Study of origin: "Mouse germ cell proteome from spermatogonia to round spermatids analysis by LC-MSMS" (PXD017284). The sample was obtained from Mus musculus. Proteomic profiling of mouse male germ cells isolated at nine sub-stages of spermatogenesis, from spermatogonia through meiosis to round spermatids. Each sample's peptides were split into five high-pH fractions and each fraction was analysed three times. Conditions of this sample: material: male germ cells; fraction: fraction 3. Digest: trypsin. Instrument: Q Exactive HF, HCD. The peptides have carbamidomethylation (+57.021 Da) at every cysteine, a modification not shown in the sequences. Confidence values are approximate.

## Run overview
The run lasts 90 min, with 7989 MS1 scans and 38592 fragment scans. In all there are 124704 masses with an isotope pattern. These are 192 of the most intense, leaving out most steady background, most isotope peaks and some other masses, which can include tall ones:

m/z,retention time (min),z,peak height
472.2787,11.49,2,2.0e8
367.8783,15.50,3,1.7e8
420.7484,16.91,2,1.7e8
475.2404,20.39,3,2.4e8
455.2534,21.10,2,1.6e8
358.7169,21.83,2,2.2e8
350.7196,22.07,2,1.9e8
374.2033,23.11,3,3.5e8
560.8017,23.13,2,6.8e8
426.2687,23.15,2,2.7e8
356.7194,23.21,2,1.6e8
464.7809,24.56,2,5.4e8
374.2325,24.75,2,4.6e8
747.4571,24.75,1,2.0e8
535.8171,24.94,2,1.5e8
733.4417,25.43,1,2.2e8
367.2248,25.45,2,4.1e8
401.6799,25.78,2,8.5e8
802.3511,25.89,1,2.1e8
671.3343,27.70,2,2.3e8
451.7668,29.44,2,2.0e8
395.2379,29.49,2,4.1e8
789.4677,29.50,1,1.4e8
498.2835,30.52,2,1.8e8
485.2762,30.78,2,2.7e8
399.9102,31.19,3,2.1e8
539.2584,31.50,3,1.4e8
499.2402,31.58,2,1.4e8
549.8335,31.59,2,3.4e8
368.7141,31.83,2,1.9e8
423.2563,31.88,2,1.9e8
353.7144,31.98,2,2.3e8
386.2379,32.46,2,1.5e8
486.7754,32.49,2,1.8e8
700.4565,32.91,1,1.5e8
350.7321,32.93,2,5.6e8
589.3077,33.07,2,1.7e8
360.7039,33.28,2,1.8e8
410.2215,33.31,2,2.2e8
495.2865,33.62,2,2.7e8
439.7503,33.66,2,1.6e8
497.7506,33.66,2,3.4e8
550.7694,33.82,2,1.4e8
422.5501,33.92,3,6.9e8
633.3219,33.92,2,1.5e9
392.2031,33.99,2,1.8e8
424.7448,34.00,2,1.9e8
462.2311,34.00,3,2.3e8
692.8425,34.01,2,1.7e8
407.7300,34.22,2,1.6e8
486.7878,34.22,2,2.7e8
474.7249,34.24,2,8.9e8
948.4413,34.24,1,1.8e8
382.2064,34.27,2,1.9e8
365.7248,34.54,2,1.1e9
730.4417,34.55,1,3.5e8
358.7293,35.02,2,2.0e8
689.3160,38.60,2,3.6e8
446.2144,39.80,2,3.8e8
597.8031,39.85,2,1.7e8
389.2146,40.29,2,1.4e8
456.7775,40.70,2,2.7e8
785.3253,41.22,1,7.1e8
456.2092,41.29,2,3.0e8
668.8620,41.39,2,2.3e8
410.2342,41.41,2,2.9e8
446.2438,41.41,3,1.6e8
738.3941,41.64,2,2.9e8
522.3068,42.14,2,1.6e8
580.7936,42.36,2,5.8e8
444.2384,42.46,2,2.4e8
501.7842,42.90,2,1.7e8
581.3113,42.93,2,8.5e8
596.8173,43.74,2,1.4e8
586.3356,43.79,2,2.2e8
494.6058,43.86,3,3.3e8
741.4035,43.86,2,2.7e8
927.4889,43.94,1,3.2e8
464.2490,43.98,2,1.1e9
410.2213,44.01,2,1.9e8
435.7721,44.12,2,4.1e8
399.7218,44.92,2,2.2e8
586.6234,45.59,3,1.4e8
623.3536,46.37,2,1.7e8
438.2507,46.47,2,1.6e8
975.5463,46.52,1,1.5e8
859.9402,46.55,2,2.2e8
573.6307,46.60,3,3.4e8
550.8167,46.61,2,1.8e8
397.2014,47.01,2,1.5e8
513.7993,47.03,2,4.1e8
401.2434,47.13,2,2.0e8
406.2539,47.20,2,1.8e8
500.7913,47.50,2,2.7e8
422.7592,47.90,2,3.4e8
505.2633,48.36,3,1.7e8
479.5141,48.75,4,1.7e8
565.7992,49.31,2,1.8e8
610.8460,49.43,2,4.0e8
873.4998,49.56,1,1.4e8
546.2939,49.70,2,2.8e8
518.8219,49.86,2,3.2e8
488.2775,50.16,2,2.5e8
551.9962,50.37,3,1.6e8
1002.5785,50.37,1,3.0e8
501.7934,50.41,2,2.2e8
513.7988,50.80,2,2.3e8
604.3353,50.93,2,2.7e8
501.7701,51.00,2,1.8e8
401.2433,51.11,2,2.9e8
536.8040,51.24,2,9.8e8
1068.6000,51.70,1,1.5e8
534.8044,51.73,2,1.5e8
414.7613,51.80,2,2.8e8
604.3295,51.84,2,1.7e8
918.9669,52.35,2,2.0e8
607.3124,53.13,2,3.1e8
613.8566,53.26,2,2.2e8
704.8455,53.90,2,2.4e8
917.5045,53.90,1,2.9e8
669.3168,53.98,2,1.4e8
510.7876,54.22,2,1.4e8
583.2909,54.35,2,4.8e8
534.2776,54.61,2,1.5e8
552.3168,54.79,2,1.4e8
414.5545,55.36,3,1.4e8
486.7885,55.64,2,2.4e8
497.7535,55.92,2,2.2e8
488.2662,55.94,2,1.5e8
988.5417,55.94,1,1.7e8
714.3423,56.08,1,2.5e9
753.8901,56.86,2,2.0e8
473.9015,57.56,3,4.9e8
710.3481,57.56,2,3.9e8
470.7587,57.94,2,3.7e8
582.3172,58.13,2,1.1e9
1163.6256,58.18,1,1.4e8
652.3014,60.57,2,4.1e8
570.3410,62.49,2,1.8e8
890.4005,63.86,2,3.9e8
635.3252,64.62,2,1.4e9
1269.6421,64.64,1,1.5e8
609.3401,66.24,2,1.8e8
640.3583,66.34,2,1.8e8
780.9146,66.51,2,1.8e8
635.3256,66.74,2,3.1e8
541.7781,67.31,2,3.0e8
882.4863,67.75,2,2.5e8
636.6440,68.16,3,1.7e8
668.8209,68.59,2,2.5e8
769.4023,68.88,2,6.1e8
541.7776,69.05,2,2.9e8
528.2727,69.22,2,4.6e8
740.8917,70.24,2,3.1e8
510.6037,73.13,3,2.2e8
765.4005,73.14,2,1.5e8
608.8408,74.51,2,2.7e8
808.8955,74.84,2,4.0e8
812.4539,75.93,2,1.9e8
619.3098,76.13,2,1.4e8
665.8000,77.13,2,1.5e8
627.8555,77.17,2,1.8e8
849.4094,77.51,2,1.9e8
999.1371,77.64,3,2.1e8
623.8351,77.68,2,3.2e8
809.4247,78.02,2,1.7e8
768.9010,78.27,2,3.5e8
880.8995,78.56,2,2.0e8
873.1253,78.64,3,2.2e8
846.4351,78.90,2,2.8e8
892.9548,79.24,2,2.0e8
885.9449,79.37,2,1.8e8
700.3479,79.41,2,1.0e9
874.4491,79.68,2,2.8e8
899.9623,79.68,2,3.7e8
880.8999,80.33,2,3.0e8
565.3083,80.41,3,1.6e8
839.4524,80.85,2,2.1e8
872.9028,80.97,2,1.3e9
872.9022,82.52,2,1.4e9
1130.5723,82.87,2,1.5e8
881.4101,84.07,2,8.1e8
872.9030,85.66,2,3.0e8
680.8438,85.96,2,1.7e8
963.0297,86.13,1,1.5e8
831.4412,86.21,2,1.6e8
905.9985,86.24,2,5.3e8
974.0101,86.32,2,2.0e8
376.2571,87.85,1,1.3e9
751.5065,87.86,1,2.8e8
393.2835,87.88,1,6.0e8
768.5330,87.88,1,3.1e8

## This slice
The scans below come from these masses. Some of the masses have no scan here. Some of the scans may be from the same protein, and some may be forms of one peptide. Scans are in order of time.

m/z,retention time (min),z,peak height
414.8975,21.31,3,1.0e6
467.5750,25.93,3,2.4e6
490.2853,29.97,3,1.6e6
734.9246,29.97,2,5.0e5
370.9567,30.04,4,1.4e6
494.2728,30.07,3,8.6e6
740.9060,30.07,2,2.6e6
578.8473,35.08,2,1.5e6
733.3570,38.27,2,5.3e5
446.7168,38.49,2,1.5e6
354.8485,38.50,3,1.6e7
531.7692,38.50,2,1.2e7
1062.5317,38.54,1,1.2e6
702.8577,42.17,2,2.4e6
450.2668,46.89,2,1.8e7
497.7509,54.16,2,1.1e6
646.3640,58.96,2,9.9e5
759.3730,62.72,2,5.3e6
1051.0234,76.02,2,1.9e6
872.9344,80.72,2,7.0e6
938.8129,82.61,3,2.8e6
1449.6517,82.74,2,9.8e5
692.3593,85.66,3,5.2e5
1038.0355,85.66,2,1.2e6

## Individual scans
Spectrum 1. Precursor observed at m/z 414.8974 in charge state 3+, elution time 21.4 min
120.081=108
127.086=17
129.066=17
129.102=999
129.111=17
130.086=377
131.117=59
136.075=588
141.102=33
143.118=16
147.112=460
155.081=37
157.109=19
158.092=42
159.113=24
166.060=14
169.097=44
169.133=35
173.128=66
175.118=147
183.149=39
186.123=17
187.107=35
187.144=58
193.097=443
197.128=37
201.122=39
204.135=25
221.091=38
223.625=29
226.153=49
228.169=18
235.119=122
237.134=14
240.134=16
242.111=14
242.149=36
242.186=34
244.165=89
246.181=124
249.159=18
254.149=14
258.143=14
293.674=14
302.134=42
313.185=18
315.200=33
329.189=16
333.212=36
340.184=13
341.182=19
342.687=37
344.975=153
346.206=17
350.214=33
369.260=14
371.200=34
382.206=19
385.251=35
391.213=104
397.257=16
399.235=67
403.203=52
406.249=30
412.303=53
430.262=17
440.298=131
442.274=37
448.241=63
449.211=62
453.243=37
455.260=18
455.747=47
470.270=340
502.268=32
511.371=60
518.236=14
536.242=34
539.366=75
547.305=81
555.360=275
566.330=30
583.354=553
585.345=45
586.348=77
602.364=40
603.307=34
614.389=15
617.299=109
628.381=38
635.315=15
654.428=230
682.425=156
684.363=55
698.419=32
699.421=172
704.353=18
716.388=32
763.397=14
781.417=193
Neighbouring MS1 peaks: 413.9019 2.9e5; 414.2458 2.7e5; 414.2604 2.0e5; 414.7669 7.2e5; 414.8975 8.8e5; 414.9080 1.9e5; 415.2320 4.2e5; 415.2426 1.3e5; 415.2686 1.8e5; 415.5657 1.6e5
What it could be:
1. GYIKPHVDSVK - 99%
Source protein: Alpha-ketoglutarate-dependent dioxygenase alkB homolog 7, mitochondrial (Alkbh7, Q9D6Z0)
Peak labels: y1-H2O (129.102); y1-NH3 (130.086); imm(Y) (136.075); y1 (147.112); a2 (193.097); b2 (221.091); y2-H2O (228.169); y2 (246.181); internal VDS (302.134); y3-H2O (315.200); y3 (333.212); b6-NH3^2+ (340.184); y6^2+ (342.687); y7-H2O^2+ (382.206); y7^2+ (391.213); y4 (448.241); internal PHVD (449.211); y8^2+ (455.260); b8^2+ (455.747); internal PHVDS (536.242); y5 (547.305); internal PHVDSV (635.315); y6 (684.363); y7-H2O (763.397); y7 (781.417)
Likely interfering peptide: RIVAVTGAEAQK, charge 3, m/z 414.91; its peaks: y3 (346.206); b3 (369.260); b4 (440.298); b5 (539.366); y6 (603.307); y7 (704.353)

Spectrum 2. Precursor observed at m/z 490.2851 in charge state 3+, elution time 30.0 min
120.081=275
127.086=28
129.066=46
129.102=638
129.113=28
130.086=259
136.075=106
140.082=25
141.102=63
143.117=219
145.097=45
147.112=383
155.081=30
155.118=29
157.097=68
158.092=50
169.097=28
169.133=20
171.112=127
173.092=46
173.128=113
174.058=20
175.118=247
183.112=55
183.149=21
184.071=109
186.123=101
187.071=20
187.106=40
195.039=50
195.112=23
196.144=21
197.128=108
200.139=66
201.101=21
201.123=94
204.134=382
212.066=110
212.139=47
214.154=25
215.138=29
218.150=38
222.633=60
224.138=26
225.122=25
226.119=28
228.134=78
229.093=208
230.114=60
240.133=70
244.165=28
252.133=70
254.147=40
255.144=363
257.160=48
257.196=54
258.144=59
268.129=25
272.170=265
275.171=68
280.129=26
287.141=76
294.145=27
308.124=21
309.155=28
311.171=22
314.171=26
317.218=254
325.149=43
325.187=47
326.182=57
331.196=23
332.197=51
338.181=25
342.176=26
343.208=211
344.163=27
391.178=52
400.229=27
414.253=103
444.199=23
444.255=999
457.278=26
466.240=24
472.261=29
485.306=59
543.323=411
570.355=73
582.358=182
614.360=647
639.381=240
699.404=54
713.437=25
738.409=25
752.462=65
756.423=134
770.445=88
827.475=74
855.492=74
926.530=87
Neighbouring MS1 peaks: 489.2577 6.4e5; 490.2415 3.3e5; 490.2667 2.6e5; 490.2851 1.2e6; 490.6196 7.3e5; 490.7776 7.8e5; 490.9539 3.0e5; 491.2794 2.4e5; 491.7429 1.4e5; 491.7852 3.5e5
What it could be:
1. KKAELEGVAVTAPR - 99%
Source protein: Coiled-coil domain-containing protein 9 (Ccdc9, Q8VC31)
Peak labels: b2^2+ (129.102); imm(R) (129.113); internal AP-CO (141.102); internal VA-CO (143.117); internal TA-CO (145.097); internal TA-H2O (155.081); internal GV (157.097); y1-NH3 (158.092); internal AP (169.097); internal VA (171.112); internal TA (173.092); internal VT-CO (173.128); y1 (175.118); internal VT-H2O (183.112); internal EG (187.071); internal KA (200.139); internal VT (201.123); y4^2+ (222.633); internal GVA (228.134); y2-NH3 (255.144); b2 (257.196); y2 (272.170); internal AEL (314.171); y3-NH3 (326.182); y3 (343.208); y4 (444.255); b4 (457.278); y5 (543.323); b5 (570.355); y6 (614.360); b6 (699.404); y7 (713.437); b7-H2O (738.409); b7 (756.423); y8 (770.445); b8 (855.492); b9 (926.530)

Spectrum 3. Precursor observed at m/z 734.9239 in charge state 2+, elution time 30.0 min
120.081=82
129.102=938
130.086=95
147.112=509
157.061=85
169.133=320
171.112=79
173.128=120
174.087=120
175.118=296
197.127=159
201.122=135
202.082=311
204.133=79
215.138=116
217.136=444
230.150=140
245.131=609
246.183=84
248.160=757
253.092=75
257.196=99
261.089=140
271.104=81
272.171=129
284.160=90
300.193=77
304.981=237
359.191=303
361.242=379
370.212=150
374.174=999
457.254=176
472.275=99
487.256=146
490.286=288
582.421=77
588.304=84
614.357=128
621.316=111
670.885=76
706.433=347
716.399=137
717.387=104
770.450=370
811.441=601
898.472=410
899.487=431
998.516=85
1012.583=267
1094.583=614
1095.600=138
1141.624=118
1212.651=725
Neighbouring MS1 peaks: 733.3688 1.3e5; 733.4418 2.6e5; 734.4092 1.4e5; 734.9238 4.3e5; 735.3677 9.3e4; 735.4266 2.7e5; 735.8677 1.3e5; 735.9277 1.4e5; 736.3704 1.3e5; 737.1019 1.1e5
Same neutral mass as scan 2, in a different charge state and at about the same time. Recurring here: scan 2's b2, y1, y2, y6 and y8.
What it could be:
1. KKAELEGVAVTAPR - 99%
Source protein: Coiled-coil domain-containing protein 9 (Ccdc9, Q8VC31)
Peak labels: y1 (175.118); b2 (257.196); y2 (272.171); y6 (614.357); y13^2+ (670.885); y8 (770.450); y9 (899.487); y10 (1012.583); y11 (1141.624); y12 (1212.651)

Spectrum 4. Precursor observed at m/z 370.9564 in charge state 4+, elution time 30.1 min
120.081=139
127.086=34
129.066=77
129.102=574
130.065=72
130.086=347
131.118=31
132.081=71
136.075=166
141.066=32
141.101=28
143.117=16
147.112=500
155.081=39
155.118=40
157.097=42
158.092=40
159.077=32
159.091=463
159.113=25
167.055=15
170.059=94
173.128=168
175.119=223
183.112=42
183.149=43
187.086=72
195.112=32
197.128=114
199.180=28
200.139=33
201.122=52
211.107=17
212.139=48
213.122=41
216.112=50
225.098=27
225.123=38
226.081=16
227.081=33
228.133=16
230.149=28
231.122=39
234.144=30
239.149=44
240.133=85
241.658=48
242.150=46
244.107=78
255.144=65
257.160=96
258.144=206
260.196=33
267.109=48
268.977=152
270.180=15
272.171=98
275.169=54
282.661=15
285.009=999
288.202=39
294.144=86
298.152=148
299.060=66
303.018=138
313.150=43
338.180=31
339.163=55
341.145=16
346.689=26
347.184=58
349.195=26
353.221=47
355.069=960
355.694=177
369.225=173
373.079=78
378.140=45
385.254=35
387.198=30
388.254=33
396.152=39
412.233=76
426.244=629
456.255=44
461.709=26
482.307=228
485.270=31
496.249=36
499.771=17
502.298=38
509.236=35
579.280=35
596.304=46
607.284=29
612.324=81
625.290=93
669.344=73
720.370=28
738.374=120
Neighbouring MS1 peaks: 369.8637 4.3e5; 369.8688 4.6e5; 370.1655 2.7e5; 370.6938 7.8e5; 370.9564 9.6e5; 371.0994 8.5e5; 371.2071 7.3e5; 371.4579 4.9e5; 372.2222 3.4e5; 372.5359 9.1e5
What it could be:
1. TKHEEILQNLQK - 99%
Source protein: CAP-Gly domain-containing linker protein 1 (Clip1, Q922J3)
Peak labels: y1-H2O (129.102); y1-NH3 (130.086); y1 (147.112); b2-H2O (212.139); b2-NH3 (213.122); b2 (230.149); y2-H2O (257.160); y2-NH3 (258.144); y2 (275.169); b5^2+ (313.150); b3-H2O (349.195); y3 (388.254); y4-NH3 (485.270); b4 (496.249); y4 (502.298); b5-H2O (607.284); b5 (625.290); b6-H2O (720.370); b6 (738.374)

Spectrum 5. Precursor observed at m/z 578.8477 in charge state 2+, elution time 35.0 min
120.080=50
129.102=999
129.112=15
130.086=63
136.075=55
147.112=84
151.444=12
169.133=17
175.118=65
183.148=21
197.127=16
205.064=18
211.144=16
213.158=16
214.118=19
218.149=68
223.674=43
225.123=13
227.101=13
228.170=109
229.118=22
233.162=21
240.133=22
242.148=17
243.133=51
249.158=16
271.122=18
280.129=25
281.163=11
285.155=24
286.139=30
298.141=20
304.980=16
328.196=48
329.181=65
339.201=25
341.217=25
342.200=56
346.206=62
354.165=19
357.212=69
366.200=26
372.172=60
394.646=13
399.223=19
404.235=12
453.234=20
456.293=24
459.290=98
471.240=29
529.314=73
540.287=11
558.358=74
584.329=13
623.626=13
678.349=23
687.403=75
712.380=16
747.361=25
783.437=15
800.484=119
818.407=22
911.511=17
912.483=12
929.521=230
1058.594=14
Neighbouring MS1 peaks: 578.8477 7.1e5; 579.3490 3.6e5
What it could be:
1. VKELEVLQAK - 99%
Source protein: CAP-Gly domain-containing linker protein 1 (Clip1, Q922J3)
Peak labels: y1-H2O (129.102); y1-NH3 (130.086); y1 (147.112); b2-NH3 (211.144); y2 (218.149); b2 (228.170); y3-H2O (328.196); y3-NH3 (329.181); b3-H2O (339.201); internal VLQ (341.217); internal LEV (342.200); y3 (346.206); internal ELE-H2O (354.165); b3 (357.212); internal ELE (372.172); y4 (459.290); internal ELEV (471.240); y9^2+ (529.314); y5 (558.358); y6 (687.403); y7 (800.484); y8-H2O (911.511); y8 (929.521)

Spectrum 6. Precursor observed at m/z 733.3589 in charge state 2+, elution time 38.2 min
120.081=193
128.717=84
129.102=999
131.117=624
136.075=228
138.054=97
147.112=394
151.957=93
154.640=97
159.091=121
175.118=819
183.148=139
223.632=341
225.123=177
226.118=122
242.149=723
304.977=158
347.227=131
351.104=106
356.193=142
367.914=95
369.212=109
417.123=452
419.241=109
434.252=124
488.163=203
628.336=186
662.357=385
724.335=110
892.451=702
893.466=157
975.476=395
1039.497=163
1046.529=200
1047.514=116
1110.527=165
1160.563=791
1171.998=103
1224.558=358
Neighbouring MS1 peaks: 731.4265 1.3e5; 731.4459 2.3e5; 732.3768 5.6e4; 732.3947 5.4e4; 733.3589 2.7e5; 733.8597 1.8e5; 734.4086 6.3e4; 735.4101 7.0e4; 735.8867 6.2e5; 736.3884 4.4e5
What it could be:
1. LQNAM[Oxidation]TESGVMLR - 99%
Source protein: Large ribosomal subunit protein uL18m (Mrpl18, Q9CQL5)
Peak labels: y1 (175.118); b2-NH3 (225.123); b2 (242.149); b3 (356.193); y3 (419.241); y6 (662.357); y8 (892.451); y9 (1039.497); y10-CH4SO (1046.529); y10 (1110.527); y11-CH4SO (1160.563); y11 (1224.558)

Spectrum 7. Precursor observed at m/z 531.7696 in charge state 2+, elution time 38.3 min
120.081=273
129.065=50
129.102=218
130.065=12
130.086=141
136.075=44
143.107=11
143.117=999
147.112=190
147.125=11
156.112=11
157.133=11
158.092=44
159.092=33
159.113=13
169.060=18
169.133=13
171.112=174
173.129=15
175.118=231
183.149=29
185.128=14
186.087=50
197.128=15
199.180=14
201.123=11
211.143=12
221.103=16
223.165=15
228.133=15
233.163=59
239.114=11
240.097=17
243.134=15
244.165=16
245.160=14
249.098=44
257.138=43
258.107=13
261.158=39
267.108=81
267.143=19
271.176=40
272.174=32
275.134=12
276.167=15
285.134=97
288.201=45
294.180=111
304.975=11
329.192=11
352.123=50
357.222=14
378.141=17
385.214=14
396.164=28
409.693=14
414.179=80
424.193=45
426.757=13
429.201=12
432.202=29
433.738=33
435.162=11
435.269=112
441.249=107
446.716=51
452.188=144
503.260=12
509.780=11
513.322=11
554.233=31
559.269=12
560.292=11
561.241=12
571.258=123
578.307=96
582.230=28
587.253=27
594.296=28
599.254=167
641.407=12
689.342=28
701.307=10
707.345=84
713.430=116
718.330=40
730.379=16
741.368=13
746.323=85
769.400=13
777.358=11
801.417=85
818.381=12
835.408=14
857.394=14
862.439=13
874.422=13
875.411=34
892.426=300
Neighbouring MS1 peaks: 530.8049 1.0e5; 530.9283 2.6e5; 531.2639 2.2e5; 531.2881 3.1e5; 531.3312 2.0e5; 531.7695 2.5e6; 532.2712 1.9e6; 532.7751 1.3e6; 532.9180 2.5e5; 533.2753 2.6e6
What it could be:
1. GIGQEHFFK - 99%
Source protein: A-kinase anchor protein 8 (Akap8, Q9DBR0)
Peak labels: imm(F) (120.081); y1-H2O (129.102); y1-NH3 (130.086); a2 (143.117); y1 (147.112); internal GQ-CO (158.092); b2 (171.112); internal GQ (186.087); b3 (228.133); internal EH-CO (239.114); internal QE-H2O (240.097); internal EH-H2O (249.098); internal HF-CO (257.138); internal QE (258.107); internal EH (267.108); internal HF (285.134); y2 (294.180); internal EHF-H2O (396.164); y6-NH3^2+ (409.693); internal EHF (414.179); internal HFF (432.202); y3 (441.249); y7^2+ (446.716); internal GQEH (452.188); y8^2+ (503.260); internal EHFF (561.241); y4 (578.307); y5-H2O (689.342); y5 (707.345); y6-NH3 (818.381); y6 (835.408); y7-H2O (874.422); y7 (892.426)

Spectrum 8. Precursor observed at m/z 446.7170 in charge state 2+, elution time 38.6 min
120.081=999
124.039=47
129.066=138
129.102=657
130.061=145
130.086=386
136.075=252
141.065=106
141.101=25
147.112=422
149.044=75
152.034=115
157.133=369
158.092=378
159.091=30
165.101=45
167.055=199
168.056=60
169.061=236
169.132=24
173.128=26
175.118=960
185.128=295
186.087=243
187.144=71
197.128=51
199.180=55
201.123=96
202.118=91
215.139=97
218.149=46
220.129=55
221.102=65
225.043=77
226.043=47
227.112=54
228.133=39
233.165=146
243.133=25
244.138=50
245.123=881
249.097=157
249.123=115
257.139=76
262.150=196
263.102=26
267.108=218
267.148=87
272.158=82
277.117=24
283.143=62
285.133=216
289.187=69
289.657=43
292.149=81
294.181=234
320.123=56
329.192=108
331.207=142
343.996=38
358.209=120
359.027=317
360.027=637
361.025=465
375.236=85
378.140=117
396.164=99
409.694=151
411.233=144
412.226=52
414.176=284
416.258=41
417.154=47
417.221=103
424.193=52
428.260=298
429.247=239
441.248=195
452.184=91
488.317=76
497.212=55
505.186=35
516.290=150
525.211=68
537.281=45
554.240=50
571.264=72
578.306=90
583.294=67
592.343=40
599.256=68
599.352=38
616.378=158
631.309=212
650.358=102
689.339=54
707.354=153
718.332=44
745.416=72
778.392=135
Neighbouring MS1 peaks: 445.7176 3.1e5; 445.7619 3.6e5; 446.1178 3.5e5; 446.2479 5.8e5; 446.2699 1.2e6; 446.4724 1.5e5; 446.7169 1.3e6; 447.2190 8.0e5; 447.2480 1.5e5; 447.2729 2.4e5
Relative to scan 7, this peptide measures about 170.11 Da lighter. The two peak together, so the shorter may have broken off the longer in the ion source. Recurring here: scan 7's y1, y2, y3, y4 and y5.
What it could be:
1. GQEHFFK - 95%
Source protein: A-kinase anchor protein 8 (Akap8, Q9DBR0)
Peak labels: imm(F) (120.081); y1-H2O (129.102); y1-NH3 (130.086); y1 (147.112); a2 (158.092); b2-NH3 (169.061); b2 (186.087); y4^2+ (289.657); y2 (294.181); internal EHF-H2O (396.164); y6-NH3^2+ (409.694); internal EHF (414.176); a4 (424.193); y3 (441.248); b4 (452.184); a5 (571.264); y4 (578.306); b5 (599.256); y5-H2O (689.339); y5 (707.354)

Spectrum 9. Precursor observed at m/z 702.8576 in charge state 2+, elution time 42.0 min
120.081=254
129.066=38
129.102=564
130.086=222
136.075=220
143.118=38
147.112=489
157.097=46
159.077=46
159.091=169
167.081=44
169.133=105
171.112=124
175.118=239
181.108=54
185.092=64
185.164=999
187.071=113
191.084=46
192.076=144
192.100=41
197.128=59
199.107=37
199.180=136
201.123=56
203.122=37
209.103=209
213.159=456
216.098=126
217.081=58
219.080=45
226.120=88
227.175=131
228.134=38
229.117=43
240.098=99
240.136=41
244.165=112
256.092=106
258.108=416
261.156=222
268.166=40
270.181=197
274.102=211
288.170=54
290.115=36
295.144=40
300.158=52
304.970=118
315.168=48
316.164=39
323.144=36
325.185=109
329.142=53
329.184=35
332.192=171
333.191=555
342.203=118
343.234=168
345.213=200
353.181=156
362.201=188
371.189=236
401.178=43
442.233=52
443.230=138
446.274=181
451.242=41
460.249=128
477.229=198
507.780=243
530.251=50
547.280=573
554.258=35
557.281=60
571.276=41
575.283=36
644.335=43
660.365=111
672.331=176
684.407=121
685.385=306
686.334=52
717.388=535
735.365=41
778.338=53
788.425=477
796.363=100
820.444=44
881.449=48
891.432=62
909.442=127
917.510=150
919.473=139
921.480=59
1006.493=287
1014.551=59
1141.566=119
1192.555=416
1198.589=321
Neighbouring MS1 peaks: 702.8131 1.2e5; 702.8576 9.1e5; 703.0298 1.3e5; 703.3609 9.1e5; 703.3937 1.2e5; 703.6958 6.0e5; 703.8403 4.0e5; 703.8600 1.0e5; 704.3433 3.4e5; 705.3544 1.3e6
What it could be:
1. VLGESMAGISQNAK - 99%
Source protein: Talin-2 (Tln2, Q71LX4)
Peak labels: y1-H2O (129.102); y1-NH3 (130.086); y1 (147.112); a2 (185.164); y2-NH3 (201.123); b2 (213.159); internal GES-H2O (256.092); b3 (270.181); internal GES (274.102); internal SMA (290.115); y3-NH3 (315.168); y3 (332.192); internal SQNA (401.178); y4 (460.249); y5-NH3 (530.251); y5 (547.280); y6 (660.365); y7 (717.388); y8 (788.425); y9 (919.473); y10 (1006.493); y12 (1192.555)
Likely interfering peptide: KAGGHEESIPSPPGYSAVPVK, charge 3, m/z 703.03; its peaks: y3 (343.234); b5 (451.242); b9 (909.442); y9 (917.510)

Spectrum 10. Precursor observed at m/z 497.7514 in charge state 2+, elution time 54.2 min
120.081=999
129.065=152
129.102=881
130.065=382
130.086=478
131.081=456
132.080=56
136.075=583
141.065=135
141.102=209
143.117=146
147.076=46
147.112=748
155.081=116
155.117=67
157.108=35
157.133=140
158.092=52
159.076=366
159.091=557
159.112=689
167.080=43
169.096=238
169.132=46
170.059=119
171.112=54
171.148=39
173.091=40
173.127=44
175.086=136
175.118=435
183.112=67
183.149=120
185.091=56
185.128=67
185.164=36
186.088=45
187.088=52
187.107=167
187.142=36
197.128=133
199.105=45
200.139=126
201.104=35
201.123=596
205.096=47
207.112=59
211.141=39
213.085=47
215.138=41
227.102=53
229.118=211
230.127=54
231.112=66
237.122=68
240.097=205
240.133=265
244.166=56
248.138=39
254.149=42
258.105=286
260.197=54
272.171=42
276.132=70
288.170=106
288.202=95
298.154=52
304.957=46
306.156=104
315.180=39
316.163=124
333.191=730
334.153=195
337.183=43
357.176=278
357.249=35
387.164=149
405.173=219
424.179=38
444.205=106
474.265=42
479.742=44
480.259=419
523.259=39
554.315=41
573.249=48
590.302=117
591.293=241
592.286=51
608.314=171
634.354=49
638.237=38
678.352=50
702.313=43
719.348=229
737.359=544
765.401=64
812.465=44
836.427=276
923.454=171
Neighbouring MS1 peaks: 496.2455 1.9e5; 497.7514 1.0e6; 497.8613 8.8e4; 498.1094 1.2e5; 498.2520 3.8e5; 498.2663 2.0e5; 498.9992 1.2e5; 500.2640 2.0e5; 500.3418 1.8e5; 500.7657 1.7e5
What it could be:
1. ASVEQFWK - 99%
Source protein: Eukaryotic translation initiation factor 4E type 2 (Eif4e2, Q8BMB3)
Peak labels: imm(F) (120.081); y1-H2O (129.102); y1-NH3 (130.086); a2 (131.081); b2-H2O (141.065); y1 (147.112); b2 (159.076); imm(W) (159.091); internal SV-CO (159.112); internal SV-H2O (169.096); internal SV (187.107); internal VE-CO (201.123); internal VE (229.118); internal EQ-H2O (240.097); b3-H2O (240.133); internal QF-CO (248.138); internal EQ (258.105); internal QF (276.132); internal FW-CO (306.156); y2-H2O (315.180); y2-NH3 (316.163); y2 (333.191); internal FW (334.153); internal VEQ (357.176); internal EQF-H2O (387.164); internal EQF (405.173); internal SVEQ (444.205); y3 (480.259); y4-H2O (590.302); y4-NH3 (591.293); y4 (608.314); y5-H2O (719.348); y5 (737.359); y6 (836.427); y7 (923.454)

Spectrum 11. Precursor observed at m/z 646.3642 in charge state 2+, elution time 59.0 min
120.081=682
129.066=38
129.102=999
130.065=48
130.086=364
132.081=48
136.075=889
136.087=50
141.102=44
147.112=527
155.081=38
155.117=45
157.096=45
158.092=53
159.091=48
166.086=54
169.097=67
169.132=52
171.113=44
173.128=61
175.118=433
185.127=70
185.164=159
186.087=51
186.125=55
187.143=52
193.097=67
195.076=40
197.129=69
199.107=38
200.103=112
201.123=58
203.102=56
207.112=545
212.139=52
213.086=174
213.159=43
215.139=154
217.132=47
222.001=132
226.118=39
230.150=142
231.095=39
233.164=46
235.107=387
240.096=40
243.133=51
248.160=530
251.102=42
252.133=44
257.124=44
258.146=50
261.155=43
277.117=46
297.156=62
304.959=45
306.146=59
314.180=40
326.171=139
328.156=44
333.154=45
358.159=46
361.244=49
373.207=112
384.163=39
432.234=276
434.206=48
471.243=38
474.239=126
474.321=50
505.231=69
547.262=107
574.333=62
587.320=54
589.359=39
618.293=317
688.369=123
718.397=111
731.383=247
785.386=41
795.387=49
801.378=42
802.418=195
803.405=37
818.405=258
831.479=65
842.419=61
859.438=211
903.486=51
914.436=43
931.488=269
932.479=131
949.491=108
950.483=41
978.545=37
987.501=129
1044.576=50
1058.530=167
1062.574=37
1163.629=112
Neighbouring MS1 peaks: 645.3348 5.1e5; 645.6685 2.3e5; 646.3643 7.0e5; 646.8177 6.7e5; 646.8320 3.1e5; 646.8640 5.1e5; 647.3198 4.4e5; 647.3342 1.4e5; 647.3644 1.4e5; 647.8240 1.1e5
What it could be:
1. KGQFIEDLITK - 99%
Source protein: Activating signal cointegrator 1 (Trip4, Q9QXN3)
Peak labels: imm(F) (120.081); y1-H2O (129.102); y1-NH3 (130.086); y1 (147.112); b2-NH3 (169.097); b2 (186.125); y2-H2O (230.150); y2 (248.160); b3-NH3 (297.156); b3 (314.180); internal GQF (333.154); internal IED (358.159); y3 (361.244); internal IEDL (471.243); y4 (474.321); internal FIED (505.231); b5 (574.333); y5 (589.359); y6 (718.397); b7-NH3 (801.378); b7 (818.405); y7 (831.479); a8 (903.486); b8 (931.488); y8 (978.545); b9 (1044.576); y10 (1163.629)
Likely interfering peptide: ETLFNTLANNR, charge 2, m/z 646.83; its peaks: y1 (175.118); b2 (231.095); y4 (474.239); y6 (688.369); y7 (802.418); y9 (1062.574)

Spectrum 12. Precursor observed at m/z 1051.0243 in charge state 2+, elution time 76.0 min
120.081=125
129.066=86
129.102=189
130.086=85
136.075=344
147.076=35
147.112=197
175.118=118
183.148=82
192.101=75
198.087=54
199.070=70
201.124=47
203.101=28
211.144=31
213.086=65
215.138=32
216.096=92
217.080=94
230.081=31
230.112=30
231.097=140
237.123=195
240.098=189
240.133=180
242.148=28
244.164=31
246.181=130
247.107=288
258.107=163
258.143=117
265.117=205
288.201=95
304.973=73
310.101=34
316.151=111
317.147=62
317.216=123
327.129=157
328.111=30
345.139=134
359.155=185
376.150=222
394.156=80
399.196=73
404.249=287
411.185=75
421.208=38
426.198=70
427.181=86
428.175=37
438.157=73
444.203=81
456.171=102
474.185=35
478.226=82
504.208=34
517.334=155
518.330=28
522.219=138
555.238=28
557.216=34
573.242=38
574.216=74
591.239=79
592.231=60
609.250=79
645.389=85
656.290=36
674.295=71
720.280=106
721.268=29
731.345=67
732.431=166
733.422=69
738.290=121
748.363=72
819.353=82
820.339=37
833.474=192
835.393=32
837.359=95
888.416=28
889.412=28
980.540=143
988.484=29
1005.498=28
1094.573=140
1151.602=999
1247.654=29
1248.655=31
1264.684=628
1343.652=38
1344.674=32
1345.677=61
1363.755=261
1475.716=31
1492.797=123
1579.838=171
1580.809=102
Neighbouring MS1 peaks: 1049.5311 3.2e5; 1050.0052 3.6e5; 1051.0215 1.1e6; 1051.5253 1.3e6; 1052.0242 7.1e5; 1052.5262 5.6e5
What it could be:
1. YTEQSEVIGNFTSQLSAVK - 99%
Source protein: CAP-Gly domain-containing linker protein 1 (Clip1, Q922J3)
Peak labels: imm(F) (120.081); y1-H2O (129.102); y1-NH3 (130.086); imm(Y) (136.075); y1 (147.112); internal QS-H2O (198.087); internal SE-H2O (199.070); internal LS (201.124); internal TE-CO (203.101); internal TE-H2O (213.086); internal QS (216.096); internal SE (217.080); internal EQ-CO (230.112); internal TE (231.097); a2 (237.123); internal EQ-H2O (240.098); internal SAV-H2O (240.133); internal QL (242.148); y2 (246.181); b2-H2O (247.107); internal EQ (258.107); internal SAV (258.143); b2 (265.117); internal SEV (316.151); internal TSQ (317.147); y3 (317.216); internal EQS-H2O (327.129); internal EQS (345.139); internal TEQ (359.155); b3-H2O (376.150); b3 (394.156); y4 (404.249); internal EQSE (474.185); b4-H2O (504.208); y5 (517.334); b4 (522.219); b5-H2O (591.239); b5 (609.250); y6 (645.389); b6-H2O (720.280); b6-NH3 (721.268); b6 (738.290); b7-H2O (819.353); b7-NH3 (820.339); y8 (833.474); b7 (837.359); y9 (980.540); y10 (1094.573); y11 (1151.602); y12-NH3 (1247.654); y12-NH3 isotope (1248.655); y12 (1264.684); y13 (1363.755); y14 (1492.797); y15 (1579.838)

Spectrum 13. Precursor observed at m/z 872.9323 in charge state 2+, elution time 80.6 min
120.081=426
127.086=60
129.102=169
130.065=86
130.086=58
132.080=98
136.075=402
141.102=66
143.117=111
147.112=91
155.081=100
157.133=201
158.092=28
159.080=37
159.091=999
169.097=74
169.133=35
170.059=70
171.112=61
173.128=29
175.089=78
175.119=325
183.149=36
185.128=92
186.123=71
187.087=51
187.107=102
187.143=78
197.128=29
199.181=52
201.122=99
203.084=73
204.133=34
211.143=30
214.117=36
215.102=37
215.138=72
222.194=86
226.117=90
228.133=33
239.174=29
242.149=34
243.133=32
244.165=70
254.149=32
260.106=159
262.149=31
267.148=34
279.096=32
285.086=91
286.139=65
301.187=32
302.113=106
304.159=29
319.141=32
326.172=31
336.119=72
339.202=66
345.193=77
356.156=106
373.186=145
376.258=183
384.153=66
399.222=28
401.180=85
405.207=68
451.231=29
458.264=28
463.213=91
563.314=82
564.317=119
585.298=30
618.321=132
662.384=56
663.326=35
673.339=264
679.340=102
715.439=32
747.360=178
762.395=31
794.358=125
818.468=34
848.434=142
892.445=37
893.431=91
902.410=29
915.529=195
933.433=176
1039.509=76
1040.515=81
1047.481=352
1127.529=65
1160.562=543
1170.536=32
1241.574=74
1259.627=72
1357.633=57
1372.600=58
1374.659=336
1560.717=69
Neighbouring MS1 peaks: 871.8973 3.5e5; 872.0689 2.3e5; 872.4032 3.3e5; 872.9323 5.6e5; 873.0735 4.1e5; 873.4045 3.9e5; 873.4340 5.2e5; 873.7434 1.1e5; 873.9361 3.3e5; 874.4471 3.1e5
What it could be:
1. AIWN[Deamidated]VINWENVTER - 99%
Source protein: Superoxide dismutase [Mn], mitochondrial (Sod2, P09671)
Peak labels: a2 (157.133); y1-NH3 (158.092); imm(W) (159.091); y1 (175.119); b2 (185.128); y2 (304.159); internal WN[Deamidated]V (401.180); y3 (405.207); b5 (585.298); y5 (618.321); y6 (747.360); y7 (933.433); y8 (1047.481); b9 (1127.529); y9 (1160.562); b10 (1241.574); y10 (1259.627); y11-NH3 (1357.633); y11 (1374.659); y12 (1560.717)

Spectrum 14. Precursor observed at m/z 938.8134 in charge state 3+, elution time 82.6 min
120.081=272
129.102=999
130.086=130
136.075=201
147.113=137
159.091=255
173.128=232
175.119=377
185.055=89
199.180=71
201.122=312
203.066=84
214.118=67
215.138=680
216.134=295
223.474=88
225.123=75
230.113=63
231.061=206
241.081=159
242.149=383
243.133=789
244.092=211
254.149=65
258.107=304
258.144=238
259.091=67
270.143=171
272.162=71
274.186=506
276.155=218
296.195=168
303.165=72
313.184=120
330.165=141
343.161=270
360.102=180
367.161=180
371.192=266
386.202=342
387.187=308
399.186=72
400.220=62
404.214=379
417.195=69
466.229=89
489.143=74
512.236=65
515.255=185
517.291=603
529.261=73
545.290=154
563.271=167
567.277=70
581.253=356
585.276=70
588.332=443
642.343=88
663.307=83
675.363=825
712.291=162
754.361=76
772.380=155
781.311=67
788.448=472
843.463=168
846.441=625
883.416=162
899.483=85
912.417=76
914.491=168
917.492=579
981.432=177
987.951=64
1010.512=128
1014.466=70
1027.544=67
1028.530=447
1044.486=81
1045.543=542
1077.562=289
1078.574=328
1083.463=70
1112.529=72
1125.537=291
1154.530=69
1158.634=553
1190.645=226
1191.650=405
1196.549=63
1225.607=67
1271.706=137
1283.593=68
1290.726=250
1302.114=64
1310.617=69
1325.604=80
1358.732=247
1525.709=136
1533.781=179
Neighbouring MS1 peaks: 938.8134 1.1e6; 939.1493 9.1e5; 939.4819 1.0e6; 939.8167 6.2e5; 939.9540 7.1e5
What it could be:
1. LESSKPPGDVDMSLSLLQEISALQEK - 99%
Source protein: CAP-Gly domain-containing linker protein 1 (Clip1, Q922J3)
Peak labels: y1-H2O (129.102); y1-NH3 (130.086); y1 (147.113); internal SL-CO (173.128); internal SL (201.122); a2 (215.138); internal SK (216.134); b2-H2O (225.123); internal QE-CO (230.113); internal LQ (242.149); b2 (243.133); internal ISA-H2O (254.149); internal QE (258.107); y2-H2O (258.144); internal ISA (272.162); y2 (276.155); internal SSK (303.165); internal SKP (313.184); b3 (330.165); internal PPGD (367.161); internal LQE (371.192); y3-H2O (386.202); y3-NH3 (387.187); b4-H2O (399.186); internal SSKP (400.220); y3 (404.214); b4 (417.195); internal PPGDV (466.229); y4 (517.291); b5 (545.290); b11^2+ (563.271); internal PPGDVD (581.253); y5 (588.332); b6 (642.343); b13-H2O^2+ (663.307); y6 (675.363); y7 (788.448); y8-H2O (899.483); y8 (917.492); b10 (1010.512); y9-H2O (1027.544); y9-NH3 (1028.530); y9 (1045.543); b11 (1125.537); y10 (1158.634); y11 (1271.706); b13-H2O (1325.604); y12 (1358.732); b15-H2O (1525.709)

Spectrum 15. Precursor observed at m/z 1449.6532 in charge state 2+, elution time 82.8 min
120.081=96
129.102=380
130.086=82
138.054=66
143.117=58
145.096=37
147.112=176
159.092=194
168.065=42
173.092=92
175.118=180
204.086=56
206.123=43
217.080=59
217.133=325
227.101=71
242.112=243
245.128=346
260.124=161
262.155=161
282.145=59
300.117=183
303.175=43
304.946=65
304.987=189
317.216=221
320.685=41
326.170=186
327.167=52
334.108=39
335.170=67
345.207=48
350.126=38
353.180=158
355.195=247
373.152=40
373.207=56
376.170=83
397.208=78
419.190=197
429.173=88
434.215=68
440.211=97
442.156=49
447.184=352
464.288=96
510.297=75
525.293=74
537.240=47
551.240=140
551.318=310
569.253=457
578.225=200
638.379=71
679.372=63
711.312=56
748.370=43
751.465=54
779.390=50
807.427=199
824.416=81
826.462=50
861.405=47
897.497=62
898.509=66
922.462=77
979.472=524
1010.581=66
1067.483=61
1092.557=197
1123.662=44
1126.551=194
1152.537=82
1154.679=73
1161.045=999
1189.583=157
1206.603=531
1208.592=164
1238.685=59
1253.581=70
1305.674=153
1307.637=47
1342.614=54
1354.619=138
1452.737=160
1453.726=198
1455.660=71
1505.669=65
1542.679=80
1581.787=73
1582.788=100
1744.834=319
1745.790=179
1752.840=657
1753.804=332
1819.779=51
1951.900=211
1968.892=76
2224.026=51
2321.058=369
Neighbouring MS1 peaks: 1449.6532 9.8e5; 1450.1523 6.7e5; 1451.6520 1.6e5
What it could be:
1. SDPFMPPSASEPLSTTWNELNYMGGR[Methyl] - 45%
2. something unlisted - 55%
Source protein: A-kinase anchor protein 8 (Akap8, Q9DBR0), if the peptide is right
Peak labels: imm(F) (120.081); imm(W) (159.092); internal PPS (282.145); b3 (300.117); y3 (303.175); internal PPSA (353.180); a4 (419.190); b4-H2O (429.173); y4 (434.215); internal PPSAS (440.211); b4 (447.184); internal PPSASE (569.253); b5 (578.225); y6 (711.312); y7 (824.416); y9 (1067.483); y21-NH3^2+ (1152.537); y21^2+ (1161.045); y10 (1253.581); y11 (1354.619); y12 (1455.660); y13 (1542.679); y15 (1752.840); y17-NH3 (1951.900); y17 (1968.892); y20 (2224.026); y21 (2321.058)

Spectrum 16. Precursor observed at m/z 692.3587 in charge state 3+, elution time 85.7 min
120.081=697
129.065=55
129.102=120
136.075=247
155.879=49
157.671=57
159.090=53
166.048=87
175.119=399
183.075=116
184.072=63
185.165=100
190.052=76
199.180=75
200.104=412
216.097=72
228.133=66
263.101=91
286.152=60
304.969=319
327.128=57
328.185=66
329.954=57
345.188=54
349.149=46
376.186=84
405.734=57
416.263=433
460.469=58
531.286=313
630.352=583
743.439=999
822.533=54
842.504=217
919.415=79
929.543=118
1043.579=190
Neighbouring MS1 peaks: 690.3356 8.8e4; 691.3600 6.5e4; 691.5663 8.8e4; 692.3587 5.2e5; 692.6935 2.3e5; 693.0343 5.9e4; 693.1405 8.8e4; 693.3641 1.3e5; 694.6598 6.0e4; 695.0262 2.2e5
What it could be:
1. AQESQIDFLNSVIVDLQR - 99%
Source protein: CAP-Gly domain-containing linker protein 1 (Clip1, Q922J3)
Peak labels: imm(F) (120.081); y1 (175.119); b2-NH3 (183.075); b2 (200.104); internal SQ (216.097); internal LN (228.133); internal DF (263.101); y2-NH3 (286.152); internal IVD (328.185); internal IDF (376.186); y3 (416.263); y4 (531.286); y5 (630.352); y6 (743.439); y7 (842.504); b8 (919.415); y8 (929.543); y9 (1043.579)

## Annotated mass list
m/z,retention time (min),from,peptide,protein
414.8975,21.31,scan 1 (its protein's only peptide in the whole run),GYIKPHVDSVK,Alkbh7 (rests on one peptide)
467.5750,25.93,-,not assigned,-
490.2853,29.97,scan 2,KKAELEGVAVTAPR,Ccdc9
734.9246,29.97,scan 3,KKAELEGVAVTAPR,Ccdc9
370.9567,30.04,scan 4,TKHEEILQNLQK,Clip1
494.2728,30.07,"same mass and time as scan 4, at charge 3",TKHEEILQNLQK,Clip1
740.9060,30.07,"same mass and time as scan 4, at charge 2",TKHEEILQNLQK,Clip1
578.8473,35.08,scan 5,VKELEVLQAK,Clip1
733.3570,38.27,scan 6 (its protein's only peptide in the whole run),LQNAM[Oxidation]TESGVMLR,Mrpl18 (rests on one peptide)
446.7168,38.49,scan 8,GQEHFFK,Akap8
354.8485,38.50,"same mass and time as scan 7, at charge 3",GIGQEHFFK,Akap8
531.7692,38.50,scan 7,GIGQEHFFK,Akap8
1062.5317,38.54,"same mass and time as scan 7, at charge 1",GIGQEHFFK,Akap8
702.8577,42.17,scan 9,VLGESMAGISQNAK,Tln2
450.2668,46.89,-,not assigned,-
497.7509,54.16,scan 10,ASVEQFWK,Eif4e2
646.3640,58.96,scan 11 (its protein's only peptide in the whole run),KGQFIEDLITK,Trip4 (rests on one peptide)
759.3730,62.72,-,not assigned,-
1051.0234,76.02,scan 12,YTEQSEVIGNFTSQLSAVK,Clip1
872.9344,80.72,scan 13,AIWN[Deamidated]VINWENVTER,Sod2
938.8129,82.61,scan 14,LESSKPPGDVDMSLSLLQEISALQEK,Clip1
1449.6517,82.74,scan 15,SDPFMPPSASEPLSTTWNELNYMGGR[Methyl] (only a guess),"Akap8, if the peptide is right"
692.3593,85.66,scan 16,AQESQIDFLNSVIVDLQR,Clip1
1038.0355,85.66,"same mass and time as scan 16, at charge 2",AQESQIDFLNSVIVDLQR,Clip1

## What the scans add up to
- Scans 4, 5, 12, 14 and 16: 5 peptides of CAP-Gly domain-containing linker protein 1 (Clip1, Q922J3). These scans cover residues 486-511, 695-723, 991-1002 and 1271-1288 of its 1391 residues.
- Scans 7 and 8: 2 peptides of A-kinase anchor protein 8 (Akap8, Q9DBR0). These scans cover residues 463-471 of its 687 residues. Scan 15 may belong here too.